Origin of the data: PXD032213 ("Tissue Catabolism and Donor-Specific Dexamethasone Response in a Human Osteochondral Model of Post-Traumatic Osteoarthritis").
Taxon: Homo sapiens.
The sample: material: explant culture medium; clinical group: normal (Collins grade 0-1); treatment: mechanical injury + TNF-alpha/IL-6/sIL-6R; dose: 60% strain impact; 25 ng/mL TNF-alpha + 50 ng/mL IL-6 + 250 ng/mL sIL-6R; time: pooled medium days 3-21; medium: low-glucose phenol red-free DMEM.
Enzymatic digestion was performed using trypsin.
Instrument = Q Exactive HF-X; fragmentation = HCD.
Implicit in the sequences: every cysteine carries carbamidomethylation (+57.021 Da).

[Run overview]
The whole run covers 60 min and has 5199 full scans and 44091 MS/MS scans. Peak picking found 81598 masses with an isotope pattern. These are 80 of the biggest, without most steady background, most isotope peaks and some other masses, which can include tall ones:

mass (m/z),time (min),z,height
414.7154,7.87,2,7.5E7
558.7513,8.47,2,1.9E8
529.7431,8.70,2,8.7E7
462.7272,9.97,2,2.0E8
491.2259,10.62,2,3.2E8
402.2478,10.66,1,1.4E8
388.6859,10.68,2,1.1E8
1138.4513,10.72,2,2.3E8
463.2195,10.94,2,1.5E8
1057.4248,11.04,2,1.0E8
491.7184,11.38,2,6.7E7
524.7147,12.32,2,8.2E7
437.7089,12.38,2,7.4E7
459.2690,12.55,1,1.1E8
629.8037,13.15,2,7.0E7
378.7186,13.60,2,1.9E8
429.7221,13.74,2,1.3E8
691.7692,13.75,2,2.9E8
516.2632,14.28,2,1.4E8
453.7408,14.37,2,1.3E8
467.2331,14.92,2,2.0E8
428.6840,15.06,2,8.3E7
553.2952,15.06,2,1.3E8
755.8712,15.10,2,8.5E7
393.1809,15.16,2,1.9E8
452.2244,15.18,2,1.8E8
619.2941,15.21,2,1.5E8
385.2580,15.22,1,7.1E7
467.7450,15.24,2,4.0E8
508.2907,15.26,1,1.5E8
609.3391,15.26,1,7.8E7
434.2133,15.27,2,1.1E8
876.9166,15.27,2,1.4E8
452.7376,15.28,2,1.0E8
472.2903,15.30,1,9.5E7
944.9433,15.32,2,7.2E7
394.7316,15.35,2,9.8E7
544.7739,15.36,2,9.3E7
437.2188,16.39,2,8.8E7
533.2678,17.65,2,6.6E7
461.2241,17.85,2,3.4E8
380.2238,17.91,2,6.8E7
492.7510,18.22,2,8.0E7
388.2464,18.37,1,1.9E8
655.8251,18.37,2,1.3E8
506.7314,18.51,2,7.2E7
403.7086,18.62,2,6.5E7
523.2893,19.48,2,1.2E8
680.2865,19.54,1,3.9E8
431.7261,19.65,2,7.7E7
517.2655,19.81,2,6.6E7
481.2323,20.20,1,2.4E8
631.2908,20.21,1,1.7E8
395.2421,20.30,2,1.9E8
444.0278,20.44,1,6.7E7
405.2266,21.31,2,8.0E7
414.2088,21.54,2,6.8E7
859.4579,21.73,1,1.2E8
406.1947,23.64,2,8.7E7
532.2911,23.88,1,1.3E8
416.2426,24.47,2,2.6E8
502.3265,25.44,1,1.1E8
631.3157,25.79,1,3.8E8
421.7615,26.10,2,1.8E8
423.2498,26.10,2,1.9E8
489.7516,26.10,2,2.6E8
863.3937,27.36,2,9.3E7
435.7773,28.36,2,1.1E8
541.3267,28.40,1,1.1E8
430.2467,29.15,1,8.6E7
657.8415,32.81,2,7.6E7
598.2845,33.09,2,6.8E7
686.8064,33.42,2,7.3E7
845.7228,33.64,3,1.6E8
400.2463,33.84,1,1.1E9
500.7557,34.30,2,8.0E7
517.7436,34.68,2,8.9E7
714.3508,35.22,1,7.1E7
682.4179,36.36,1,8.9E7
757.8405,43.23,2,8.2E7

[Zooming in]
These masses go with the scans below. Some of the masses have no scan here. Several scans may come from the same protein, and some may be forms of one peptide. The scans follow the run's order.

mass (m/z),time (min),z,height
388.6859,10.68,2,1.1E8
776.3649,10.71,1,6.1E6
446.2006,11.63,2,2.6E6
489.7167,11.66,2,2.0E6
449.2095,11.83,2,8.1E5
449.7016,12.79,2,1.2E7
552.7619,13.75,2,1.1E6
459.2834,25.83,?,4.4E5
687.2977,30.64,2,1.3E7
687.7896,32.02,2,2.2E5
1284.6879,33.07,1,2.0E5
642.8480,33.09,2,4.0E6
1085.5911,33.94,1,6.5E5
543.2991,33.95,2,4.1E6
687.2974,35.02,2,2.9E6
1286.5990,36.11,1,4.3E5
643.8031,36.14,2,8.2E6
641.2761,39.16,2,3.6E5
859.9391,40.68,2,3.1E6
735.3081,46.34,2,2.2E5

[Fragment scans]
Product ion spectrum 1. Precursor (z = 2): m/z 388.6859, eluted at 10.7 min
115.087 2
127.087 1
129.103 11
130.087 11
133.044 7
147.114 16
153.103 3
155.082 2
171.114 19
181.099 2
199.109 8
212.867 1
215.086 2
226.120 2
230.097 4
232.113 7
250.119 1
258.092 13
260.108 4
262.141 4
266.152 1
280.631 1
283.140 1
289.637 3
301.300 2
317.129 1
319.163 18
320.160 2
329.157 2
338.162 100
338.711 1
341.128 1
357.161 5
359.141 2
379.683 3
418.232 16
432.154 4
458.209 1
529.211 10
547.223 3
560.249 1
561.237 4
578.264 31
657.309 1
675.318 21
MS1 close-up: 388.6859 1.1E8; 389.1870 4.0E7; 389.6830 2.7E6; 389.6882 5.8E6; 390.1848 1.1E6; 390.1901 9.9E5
Peak annotations: y1 +K (147.114) | y2 +D (262.141) | y3 +G (319.163) | y4 +V (418.232) | y5 +C (578.264) | y5++ (289.637) | y6 +P (675.318) | y6++ (338.162) | b2 +TP (199.109) | b3 +C (359.141) | b4 +V (458.209) | y1-H2O (129.103) | y1-NH3 (130.087) | y5-H2O (560.249) | y5-NH3 (561.237) | y5-H2O++ (280.631) | y6-H2O (657.309) | y6-H2O++ (329.157) | b2-H2O (181.099) | b3-H2O (341.128) | a2 (171.114) | p-H2O++ (379.683) | internal PC-CO (230.097) | internal CV-CO (232.113) | internal PC (258.092) | internal CV (260.108) | internal CVG (317.129) | internal PCV (357.161) | internal PCVGD (529.211) | imm C(cam) (133.044)
Best candidate: TPCVGDK [very strong]
From: Aggrecan core protein (ACAN, P16112)

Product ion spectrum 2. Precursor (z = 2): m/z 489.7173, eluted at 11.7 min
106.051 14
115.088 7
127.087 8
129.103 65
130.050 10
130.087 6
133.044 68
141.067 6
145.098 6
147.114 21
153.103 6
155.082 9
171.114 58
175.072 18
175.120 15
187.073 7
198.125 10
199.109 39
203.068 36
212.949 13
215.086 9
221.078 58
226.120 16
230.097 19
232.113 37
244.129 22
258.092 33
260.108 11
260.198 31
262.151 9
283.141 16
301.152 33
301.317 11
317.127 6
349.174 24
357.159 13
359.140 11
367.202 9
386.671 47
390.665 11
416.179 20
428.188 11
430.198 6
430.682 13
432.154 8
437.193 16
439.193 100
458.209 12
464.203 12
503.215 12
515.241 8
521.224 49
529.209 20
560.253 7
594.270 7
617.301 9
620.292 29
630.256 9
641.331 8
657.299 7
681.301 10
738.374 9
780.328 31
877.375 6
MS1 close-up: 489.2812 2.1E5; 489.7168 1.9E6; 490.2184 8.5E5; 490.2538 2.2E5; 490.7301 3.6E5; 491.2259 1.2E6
Compared with scan 1, the neutral mass is about 202.06 Da heavier. Recurring here: that scan's b2, b3 and b4. Moved by the same mass: scan 1's y1 to 349.174 (y3 here), y2 to 464.203 (y4 here), y3 to 521.224 (y5 here), y4 to 620.292 (y6 here), y5 to 780.328 (y7 here).
Peak annotations: y1 +S (106.051) | y2 +D (221.078) | y3 +K (349.174) | y4 +D (464.203) | y5 +G (521.224) | y6 +V (620.292) | y7 +C (780.328) | y7++ (390.665) | y8 +P (877.375) | y8++ (439.193) | b2 +TP (199.109) | b3 +C (359.140) | b4 +V (458.209) | b6 +GD (630.256) | b8++ +KD (437.193) | y2-H2O (203.068) | y5-H2O (503.215) | y8-NH3++ (430.682) | b8-H2O++ (428.188) | a2 (171.114) | internal PC-CO (230.097) | internal CV-CO (232.113) | internal DK (244.129) | internal PC (258.092) | internal CV (260.108) | internal GDK (301.152) | internal PCV (357.159) | internal GDKD (416.179) | internal CVGD (432.154) | internal PCVGD (529.209) | imm C(cam) (133.044)
Best candidate: TPCVGDKDS [very strong]
From: Aggrecan core protein (ACAN, P16112)

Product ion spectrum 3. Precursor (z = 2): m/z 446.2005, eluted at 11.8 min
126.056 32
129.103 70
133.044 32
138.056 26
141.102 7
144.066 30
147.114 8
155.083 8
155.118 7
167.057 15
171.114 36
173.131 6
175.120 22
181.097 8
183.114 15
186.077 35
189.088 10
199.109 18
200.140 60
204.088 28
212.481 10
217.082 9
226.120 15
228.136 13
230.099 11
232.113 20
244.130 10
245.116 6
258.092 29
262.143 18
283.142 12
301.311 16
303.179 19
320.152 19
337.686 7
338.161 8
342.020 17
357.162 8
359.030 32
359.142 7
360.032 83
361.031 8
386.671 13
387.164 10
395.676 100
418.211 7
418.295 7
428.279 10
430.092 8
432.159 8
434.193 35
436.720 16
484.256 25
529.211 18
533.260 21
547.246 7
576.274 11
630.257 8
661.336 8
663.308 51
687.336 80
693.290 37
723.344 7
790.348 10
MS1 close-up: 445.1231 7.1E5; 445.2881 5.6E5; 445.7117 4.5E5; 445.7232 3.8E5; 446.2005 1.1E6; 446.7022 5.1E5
Against scan 2, the neutral mass is about 87.03 Da lighter. The two peak together, so the shorter may have broken off the longer in the ion source. Shared peaks include that scan's b2, b3 and b6. Shifted by that mass: scan 2's y3 to 262.143 (y2 here), y5 to 434.193 (y4 here), y6 to 533.260 (y5 here), y7 to 693.290 (y6 here), y8 to 790.348 (y7 here).
Peak annotations: y2 +KD (262.143) | y4 +GD (434.193) | y5 +V (533.260) | y6 +C (693.290) | y7 +P (790.348) | y7++ (395.676) | b2 +TP (199.109) | b3 +C (359.142) | b6 +VGD (630.257) | y2-H2O (244.130) | y2-NH3 (245.116) | y7-H2O++ (386.671) | y7-NH3++ (387.164) | b2-H2O (181.097) | a2 (171.114) | internal PCV (357.162) | internal CVGD (432.159) | internal PCVGD (529.211) | imm C(cam) (133.044)
Best candidate: TPCVGDKD [very strong]
From: Aggrecan core protein (ACAN, P16112)

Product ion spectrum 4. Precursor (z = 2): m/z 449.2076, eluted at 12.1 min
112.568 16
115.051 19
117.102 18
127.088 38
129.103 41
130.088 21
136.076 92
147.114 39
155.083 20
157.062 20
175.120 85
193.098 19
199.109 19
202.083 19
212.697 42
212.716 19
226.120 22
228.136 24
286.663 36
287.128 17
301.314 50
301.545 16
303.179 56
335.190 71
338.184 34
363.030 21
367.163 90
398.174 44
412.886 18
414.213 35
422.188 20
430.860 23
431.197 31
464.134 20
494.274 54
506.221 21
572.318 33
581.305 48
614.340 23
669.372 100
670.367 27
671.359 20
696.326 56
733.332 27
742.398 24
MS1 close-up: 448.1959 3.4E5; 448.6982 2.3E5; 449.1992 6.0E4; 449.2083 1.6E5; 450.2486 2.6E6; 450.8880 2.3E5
Peak annotations: y1 +R (175.120) | y2 +Y (338.184) | y4 +GV (494.274) | y5 +S (581.305) | y6 +D (696.326) | b2 +SN (202.083) | imm Y (136.076)
Best candidate: SNDSGVYR [very strong]
From: Aggrecan core protein (ACAN, P16112)

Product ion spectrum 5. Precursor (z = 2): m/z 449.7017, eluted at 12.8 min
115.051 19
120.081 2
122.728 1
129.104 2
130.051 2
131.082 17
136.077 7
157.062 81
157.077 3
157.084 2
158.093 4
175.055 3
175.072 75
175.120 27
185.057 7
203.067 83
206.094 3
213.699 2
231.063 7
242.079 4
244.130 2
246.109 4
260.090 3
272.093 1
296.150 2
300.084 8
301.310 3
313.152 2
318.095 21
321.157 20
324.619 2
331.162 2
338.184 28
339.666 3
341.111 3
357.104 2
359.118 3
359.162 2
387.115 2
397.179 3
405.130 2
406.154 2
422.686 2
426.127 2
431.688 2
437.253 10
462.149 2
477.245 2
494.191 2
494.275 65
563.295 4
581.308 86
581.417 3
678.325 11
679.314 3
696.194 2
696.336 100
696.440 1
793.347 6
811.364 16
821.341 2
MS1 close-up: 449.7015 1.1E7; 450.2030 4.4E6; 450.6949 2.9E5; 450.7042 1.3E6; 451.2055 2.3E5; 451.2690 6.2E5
Against scan 4, this peptide measures about 0.99 Da heavier. Shared peaks include that scan's y1, y2, y4, y5 and y6. Moved by the same mass: scan 4's b2 to 203.067.
Peak annotations: y1 +R (175.120) | y2 +Y (338.184) | y3 +V (437.253) | y4 +G (494.275) | y5 +S (581.308) | y6 +D (696.336) | y7 +N(+0.98) (811.364) | b2 +SN(+0.98) (203.067) | b3 +D (318.095) | b4 +S (405.130) | b5 +G (462.149) | y1-NH3 (158.093) | y2-NH3 (321.157) | y4-NH3 (477.245) | y5-H2O (563.295) | y6-H2O (678.325) | y6-NH3 (679.314) | y6-H2O++ (339.666) | y7-H2O (793.347) | y7-H2O++ (397.179) | b2-H2O (185.057) | b3-H2O (300.084) | b4-H2O (387.115) | a2 (175.072) | internal N(+0.98)D (231.063) | internal DSG-H2O (242.079) | internal SGV (244.130) | internal DSG (260.090) | imm Y (136.077)
Best candidate: SN(+0.98)DSGVYR [very strong]
From: Aggrecan core protein (ACAN, P16112)

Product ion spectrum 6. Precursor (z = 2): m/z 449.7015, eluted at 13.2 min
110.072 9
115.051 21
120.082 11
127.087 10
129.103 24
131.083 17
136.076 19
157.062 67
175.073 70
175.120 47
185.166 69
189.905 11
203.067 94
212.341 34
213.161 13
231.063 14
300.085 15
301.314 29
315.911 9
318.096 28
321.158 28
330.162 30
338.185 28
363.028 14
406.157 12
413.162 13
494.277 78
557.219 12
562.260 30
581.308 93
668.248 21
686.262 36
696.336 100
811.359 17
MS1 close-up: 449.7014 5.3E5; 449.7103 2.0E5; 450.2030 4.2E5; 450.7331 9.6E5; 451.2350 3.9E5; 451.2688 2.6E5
Same precursor as scan 5 and at about the same time. Shared peaks include scan 5's b2, b3, y1, y2, y4, y5, y6 and y7.
Peak annotations: y1 +R (175.120) | y2 +Y (338.185) | y4 +GV (494.277) | y5 +S (581.308) | y6 +D (696.336) | y7 +N(+0.98) (811.359) | b2 +SN(+0.98) (203.067) | b3 +D (318.096) | y2-NH3 (321.158) | b3-H2O (300.085) | a2 (175.073) | internal N(+0.98)D (231.063) | imm Y (136.076)
Best candidate: SN(+0.98)DSGVYR [very strong]
From: Aggrecan core protein (ACAN, P16112)

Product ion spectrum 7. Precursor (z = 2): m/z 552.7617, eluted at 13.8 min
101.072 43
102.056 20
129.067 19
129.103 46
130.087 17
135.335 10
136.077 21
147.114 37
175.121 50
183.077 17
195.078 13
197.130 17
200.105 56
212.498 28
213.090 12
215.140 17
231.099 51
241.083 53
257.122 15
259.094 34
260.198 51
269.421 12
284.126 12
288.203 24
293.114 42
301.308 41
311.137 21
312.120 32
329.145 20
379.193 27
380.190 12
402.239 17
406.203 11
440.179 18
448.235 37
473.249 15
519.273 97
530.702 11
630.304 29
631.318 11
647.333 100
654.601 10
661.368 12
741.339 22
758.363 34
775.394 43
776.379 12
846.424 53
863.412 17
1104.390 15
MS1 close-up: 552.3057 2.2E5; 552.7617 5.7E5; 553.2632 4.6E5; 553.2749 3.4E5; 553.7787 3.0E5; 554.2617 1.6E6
Peak annotations: y1 +R (175.121) | y2 +L (288.203) | y3 +C (448.235) | y4 +A (519.273) | y5 +Q (647.333) | y6 +Q (775.394) | y7 +A (846.424) | b2 +EE (259.094) | y5-NH3 (630.304) | y6-NH3 (758.363) | b2-H2O (241.083) | b3-H2O (312.120) | b4-H2O (440.179) | a1 (102.056) | a2 (231.099) | internal AQ (200.105) | internal EAQ-H2O (311.137) | internal EAQ (329.145) | imm Q (101.072)
Best candidate: EEAQQACLR [very strong]
From: Aggrecan core protein (ACAN, P16112)

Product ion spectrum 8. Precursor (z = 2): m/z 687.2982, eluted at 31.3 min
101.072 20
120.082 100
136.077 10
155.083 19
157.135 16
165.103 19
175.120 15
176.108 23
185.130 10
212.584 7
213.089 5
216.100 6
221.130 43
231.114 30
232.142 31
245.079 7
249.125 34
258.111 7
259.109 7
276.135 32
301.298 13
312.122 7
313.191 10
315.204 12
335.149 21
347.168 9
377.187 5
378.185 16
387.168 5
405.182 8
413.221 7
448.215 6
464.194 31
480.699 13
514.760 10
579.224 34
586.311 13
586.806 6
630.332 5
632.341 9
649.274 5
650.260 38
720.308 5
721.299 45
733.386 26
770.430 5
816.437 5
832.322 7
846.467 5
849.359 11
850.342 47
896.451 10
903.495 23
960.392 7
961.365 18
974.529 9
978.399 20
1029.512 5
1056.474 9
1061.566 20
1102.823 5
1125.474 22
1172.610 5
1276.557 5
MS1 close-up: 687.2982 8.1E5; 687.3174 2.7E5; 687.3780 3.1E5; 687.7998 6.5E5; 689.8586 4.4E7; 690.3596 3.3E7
Peak annotations: y1 +R (175.120) | y2 +C (335.149) | y3 +E (464.194) | y4 +N(+0.98) (579.224) | y5 +A (650.260) | y6 +A (721.299) | y7 +E (850.342) | y8 +Q (978.399) | y9 +F (1125.474) | b2 +FT (249.125) | y7-H2O (832.322) | y8-H2O (960.392) | y8-NH3 (961.365) | y8-H2O++ (480.699) | b2-H2O (231.114) | b3-H2O (378.185) | a2 (221.130) | internal N(+0.98)E (245.079) | internal QE (258.111) | internal FQ (276.135) | internal TFQ (377.187) | internal FQE-H2O (387.168) | internal FQE (405.182) | imm Q (101.072) | imm F (120.082)
Best candidate: FTFQEAAN(+0.98)ECR [very strong]
From: Aggrecan core protein (ACAN, P16112)

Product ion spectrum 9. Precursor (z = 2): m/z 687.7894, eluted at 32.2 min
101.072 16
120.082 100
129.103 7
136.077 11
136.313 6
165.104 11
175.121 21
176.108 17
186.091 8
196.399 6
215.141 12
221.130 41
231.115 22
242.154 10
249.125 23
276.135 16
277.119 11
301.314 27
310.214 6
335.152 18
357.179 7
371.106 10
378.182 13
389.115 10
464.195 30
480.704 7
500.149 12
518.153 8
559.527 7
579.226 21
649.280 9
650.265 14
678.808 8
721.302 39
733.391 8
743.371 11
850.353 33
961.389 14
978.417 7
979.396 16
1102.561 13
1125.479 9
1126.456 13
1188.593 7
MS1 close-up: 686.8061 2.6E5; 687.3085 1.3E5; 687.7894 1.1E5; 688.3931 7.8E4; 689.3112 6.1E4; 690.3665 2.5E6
Compared with scan 8, the neutral mass is about 0.98 Da heavier. Shared peaks include that scan's b2, y1, y2, y3, y4, y5, y6 and y7. Shifted by that mass: scan 8's y8 to 979.396, y9 to 1126.456.
Peak annotations: y1 +R (175.121) | y2 +C (335.152) | y3 +E (464.195) | y4 +N(+0.98) (579.226) | y5 +A (650.265) | y6 +A (721.302) | y7 +E (850.353) | y8 +Q(+0.98) (979.396) | y9 +F (1126.456) | b2 +FT (249.125) | y8-H2O (961.389) | b2-H2O (231.115) | b3-H2O (378.182) | a2 (221.130) | internal FQ(+0.98) (277.119) | imm F (120.082)
Best candidate: FTFQ(+0.98)EAAN(+0.98)ECR [very strong]
From: Aggrecan core protein (ACAN, P16112)

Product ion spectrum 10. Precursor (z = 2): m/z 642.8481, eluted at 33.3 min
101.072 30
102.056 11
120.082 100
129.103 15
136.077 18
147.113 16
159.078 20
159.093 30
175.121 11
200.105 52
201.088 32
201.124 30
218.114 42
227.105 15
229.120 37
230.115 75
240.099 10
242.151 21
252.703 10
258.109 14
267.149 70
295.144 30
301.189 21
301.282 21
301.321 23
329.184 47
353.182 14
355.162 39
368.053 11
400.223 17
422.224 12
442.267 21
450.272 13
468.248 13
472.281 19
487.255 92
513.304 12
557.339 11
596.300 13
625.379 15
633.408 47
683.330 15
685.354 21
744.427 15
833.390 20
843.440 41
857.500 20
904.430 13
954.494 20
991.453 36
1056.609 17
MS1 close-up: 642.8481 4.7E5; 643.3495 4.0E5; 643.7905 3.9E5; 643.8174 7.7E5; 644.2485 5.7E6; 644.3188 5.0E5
Peak annotations: y2 +QA (218.114) | y6 (685.354) | b2 +TG (159.078) | b3 +A (230.115) | b4 +V (329.184) | b5 +I (442.267) | b6 +A (513.304) | b10 (954.494) | y2-H2O (200.105) | y2-NH3 (201.088) | a4 (301.189) | internal PEQ (355.162) | internal PEQL (468.248) | imm Q (101.072) | imm E (102.056)
Best candidate: TGAVIASPEQLQA [very strong]
From: Aggrecan core protein (ACAN, P16112)

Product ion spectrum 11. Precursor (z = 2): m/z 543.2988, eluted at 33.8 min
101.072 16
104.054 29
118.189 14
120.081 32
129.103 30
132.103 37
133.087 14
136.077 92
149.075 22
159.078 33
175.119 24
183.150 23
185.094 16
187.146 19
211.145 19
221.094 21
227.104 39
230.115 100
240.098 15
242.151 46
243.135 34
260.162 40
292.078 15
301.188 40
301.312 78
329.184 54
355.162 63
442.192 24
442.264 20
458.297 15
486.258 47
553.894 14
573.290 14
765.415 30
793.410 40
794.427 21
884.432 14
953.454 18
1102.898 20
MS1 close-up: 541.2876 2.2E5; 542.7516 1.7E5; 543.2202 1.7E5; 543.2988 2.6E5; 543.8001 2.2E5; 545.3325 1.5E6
Against scan 10, the neutral mass is about 199.10 Da lighter. Recurring here: that scan's b2, b3, b4 and b5. Shifted by that mass: scan 10's y6 to 486.258 (y4 here).
Peak annotations: y1 +L (132.103) | y2 +Q (260.162) | y4 +PE (486.258) | y5 +S (573.290) | b2 +TG (159.078) | b3 +A (230.115) | b4 +V (329.184) | b5 +I (442.264) | y2-H2O (242.151) | y2-NH3 (243.135) | a4 (301.188) | internal PEQ (355.162) | imm Q (101.072)
Best candidate: TGAVIASPEQL [very strong]
From: Aggrecan core protein (ACAN, P16112)

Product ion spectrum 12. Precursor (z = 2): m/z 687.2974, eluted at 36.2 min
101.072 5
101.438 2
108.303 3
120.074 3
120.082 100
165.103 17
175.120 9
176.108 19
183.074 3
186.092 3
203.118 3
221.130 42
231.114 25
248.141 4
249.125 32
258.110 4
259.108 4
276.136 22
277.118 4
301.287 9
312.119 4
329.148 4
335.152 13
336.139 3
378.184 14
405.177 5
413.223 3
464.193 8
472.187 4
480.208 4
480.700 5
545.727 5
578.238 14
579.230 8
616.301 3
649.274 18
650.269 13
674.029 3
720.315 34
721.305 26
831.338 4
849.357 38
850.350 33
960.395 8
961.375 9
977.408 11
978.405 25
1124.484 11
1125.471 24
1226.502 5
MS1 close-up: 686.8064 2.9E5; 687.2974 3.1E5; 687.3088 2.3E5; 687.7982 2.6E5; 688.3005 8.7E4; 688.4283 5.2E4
Same precursor as scan 8, but 5 min later. A modification may sit on another residue here, which would move the fragments between the two sites. Shared peaks include scan 8's b2, y1, y2, y3, y8 and y9.
Peak annotations: y1 +R (175.120) | y2 +C (335.152) | y3 +E (464.193) | y4 +N (578.238) | y5 +A (649.274) | y6 +A (720.315) | y7 +E (849.357) | y8 +Q(+0.98) (978.405) | y9 +F (1125.471) | b2 +FT (249.125) | y8-H2O (960.395) | y8-NH3 (961.375) | y8-H2O++ (480.700) | b2-H2O (231.114) | b3-H2O (378.184) | a2 (221.130) | internal FQ(+0.98) (277.118) | imm F (120.082)
Best candidate: FTFQ(+0.98)EAANECR [very strong]
From: Aggrecan core protein (ACAN, P16112)

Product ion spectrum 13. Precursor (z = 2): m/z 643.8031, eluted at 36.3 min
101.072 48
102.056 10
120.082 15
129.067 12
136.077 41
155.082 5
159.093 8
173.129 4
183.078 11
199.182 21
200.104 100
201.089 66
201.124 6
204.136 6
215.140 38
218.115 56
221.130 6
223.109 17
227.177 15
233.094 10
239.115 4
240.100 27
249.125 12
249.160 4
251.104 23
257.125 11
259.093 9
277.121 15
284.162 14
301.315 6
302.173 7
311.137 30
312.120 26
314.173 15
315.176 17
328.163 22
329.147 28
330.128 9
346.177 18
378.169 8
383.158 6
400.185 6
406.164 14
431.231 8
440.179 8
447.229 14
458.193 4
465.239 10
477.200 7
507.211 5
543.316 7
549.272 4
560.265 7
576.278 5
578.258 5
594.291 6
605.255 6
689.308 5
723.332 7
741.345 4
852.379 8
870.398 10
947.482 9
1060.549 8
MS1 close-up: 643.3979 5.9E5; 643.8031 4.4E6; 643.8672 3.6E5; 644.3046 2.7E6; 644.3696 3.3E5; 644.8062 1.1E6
Peak annotations: y2 +QA (218.115) | y3 +Q (346.177) | b2 +YS (251.104) | b4 +LT (465.239) | b6 +FE (741.345) | b7 +E (870.398) | y2-H2O (200.104) | y2-NH3 (201.089) | y3-H2O (328.163) | y3-NH3 (329.147) | y4-NH3 (400.185) | b2-H2O (233.094) | b4-H2O (447.229) | b5-H2O (594.291) | b6-H2O (723.332) | b7-H2O (852.379) | a2 (223.109) | internal SLT-H2O (284.162) | internal SLT (302.173) | internal TFE (378.169) | internal FEE (406.164) | internal EEAQ (458.193) | internal FEEA (477.200) | internal TFEE (507.211) | imm Q (101.072) | imm E (102.056) | imm F (120.082) | imm Y (136.077)
Best candidate: YSLTFEEAQQA [very strong]
From: Aggrecan core protein (ACAN, P16112)

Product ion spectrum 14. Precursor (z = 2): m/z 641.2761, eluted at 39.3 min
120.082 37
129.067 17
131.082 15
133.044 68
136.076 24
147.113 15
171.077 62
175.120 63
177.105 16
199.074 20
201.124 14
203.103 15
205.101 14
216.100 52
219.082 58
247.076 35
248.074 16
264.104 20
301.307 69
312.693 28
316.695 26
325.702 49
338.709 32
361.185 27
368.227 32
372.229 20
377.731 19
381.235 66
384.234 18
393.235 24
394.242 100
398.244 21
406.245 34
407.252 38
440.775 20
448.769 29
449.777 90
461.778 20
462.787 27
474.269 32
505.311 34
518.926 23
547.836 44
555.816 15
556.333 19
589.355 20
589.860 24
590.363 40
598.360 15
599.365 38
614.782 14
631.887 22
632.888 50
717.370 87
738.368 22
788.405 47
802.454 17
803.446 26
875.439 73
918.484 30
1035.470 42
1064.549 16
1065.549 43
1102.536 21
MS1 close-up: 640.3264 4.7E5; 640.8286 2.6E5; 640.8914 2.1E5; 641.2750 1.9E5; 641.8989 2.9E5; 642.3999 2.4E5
Peak annotations: y1 +R (175.120) | y3 +AD (361.185) | y4 +L (474.269) | y6 +GW (717.370) | y7 +A (788.405) | y8 +S (875.439) | y9 +C (1035.470) | b2 +DM (247.076) | a2 (219.082) | internal SAG (216.100) | imm C(cam) (133.044)
Best candidate: DMCSAGWLADR [very strong]
From: Aggrecan core protein (ACAN, P16112)

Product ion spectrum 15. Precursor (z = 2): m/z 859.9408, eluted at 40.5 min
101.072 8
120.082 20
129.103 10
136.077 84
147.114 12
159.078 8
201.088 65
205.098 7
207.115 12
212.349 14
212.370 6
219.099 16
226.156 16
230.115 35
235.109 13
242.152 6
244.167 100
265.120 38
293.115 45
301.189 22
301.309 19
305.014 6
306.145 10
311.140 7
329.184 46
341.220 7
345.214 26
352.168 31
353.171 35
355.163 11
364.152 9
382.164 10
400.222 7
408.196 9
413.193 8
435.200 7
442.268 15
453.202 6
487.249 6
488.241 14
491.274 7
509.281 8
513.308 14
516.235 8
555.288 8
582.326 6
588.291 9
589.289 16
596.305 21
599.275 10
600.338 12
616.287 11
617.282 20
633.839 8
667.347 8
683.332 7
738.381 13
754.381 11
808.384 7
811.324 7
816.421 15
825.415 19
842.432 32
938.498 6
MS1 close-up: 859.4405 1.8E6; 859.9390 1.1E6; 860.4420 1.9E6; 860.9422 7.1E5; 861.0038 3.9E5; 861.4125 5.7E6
Compared with scan 10, the neutral mass is about 434.19 Da heavier. The peaks in common include that scan's b2, b3, b4, b5 and b6.
Peak annotations: y2 +EA (219.099) | y3 +Y (382.164) | y4 +A (453.202) | b2 +TG (159.078) | b3 +A (230.115) | b4 +V (329.184) | b5 +I (442.268) | b6 +A (513.308) | b7 +S (600.338) | y2-H2O (201.088) | y3-H2O (364.152) | b7-H2O (582.326) | a4 (301.189) | internal AAY (306.145) | internal GAVI (341.220) | internal PEQ (355.163) | internal PEQLQ (596.305) | internal PEQLQA (667.347) | imm Q (101.072) | imm Y (136.077)
Best candidate: TGAVIASPEQLQAAYEA [very strong]
From: Aggrecan core protein (ACAN, P16112)

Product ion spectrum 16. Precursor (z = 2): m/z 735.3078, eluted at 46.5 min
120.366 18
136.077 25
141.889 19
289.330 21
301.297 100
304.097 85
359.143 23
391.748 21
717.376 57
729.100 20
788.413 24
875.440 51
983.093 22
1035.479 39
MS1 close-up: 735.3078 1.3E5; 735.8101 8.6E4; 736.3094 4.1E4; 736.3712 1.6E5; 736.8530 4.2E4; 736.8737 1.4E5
Compared with scan 14, this peptide measures about 188.06 Da heavier. The peaks in common include scan 14's y6, y7, y8 and y9.
Peak annotations: y6 (717.376) | y7 +A (788.413) | y8 +S (875.440) | y9 +C (1035.479) | b3 +GMD (304.097)
Best candidate: GMDMCSAGWLADR [strong]
From: Aggrecan core protein (ACAN, P16112)

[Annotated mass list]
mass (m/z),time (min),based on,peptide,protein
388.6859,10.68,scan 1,TPCVGDK,ACAN
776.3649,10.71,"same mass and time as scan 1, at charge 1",TPCVGDK,ACAN
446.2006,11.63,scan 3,TPCVGDKD,ACAN
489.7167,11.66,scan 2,TPCVGDKDS,ACAN
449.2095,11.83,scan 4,SNDSGVYR,ACAN
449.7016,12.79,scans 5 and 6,SN(+0.98)DSGVYR,ACAN
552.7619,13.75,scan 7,EEAQQACLR,ACAN
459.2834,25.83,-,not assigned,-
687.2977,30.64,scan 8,FTFQEAAN(+0.98)ECR,ACAN
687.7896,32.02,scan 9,FTFQ(+0.98)EAAN(+0.98)ECR,ACAN
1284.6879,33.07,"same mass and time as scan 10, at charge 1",TGAVIASPEQLQA,ACAN
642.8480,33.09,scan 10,TGAVIASPEQLQA,ACAN
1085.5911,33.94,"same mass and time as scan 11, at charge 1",TGAVIASPEQL,ACAN
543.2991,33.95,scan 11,TGAVIASPEQL,ACAN
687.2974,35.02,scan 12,FTFQ(+0.98)EAANECR,ACAN
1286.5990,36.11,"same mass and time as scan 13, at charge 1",YSLTFEEAQQA,ACAN
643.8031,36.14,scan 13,YSLTFEEAQQA,ACAN
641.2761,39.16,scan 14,DMCSAGWLADR,ACAN
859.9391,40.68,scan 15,TGAVIASPEQLQAAYEA,ACAN
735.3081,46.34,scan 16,GMDMCSAGWLADR,ACAN

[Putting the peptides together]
- Scans 1, 2, 3, 4, 5, 6, 7, 8, 9, 10, 11, 12, 13, 14, 15 and 16: 12 peptides of Aggrecan core protein (ACAN, P16112). These scans cover residues 125-132, 264-274, 293-305, 489-519 and 543-551 of its 2530 residues.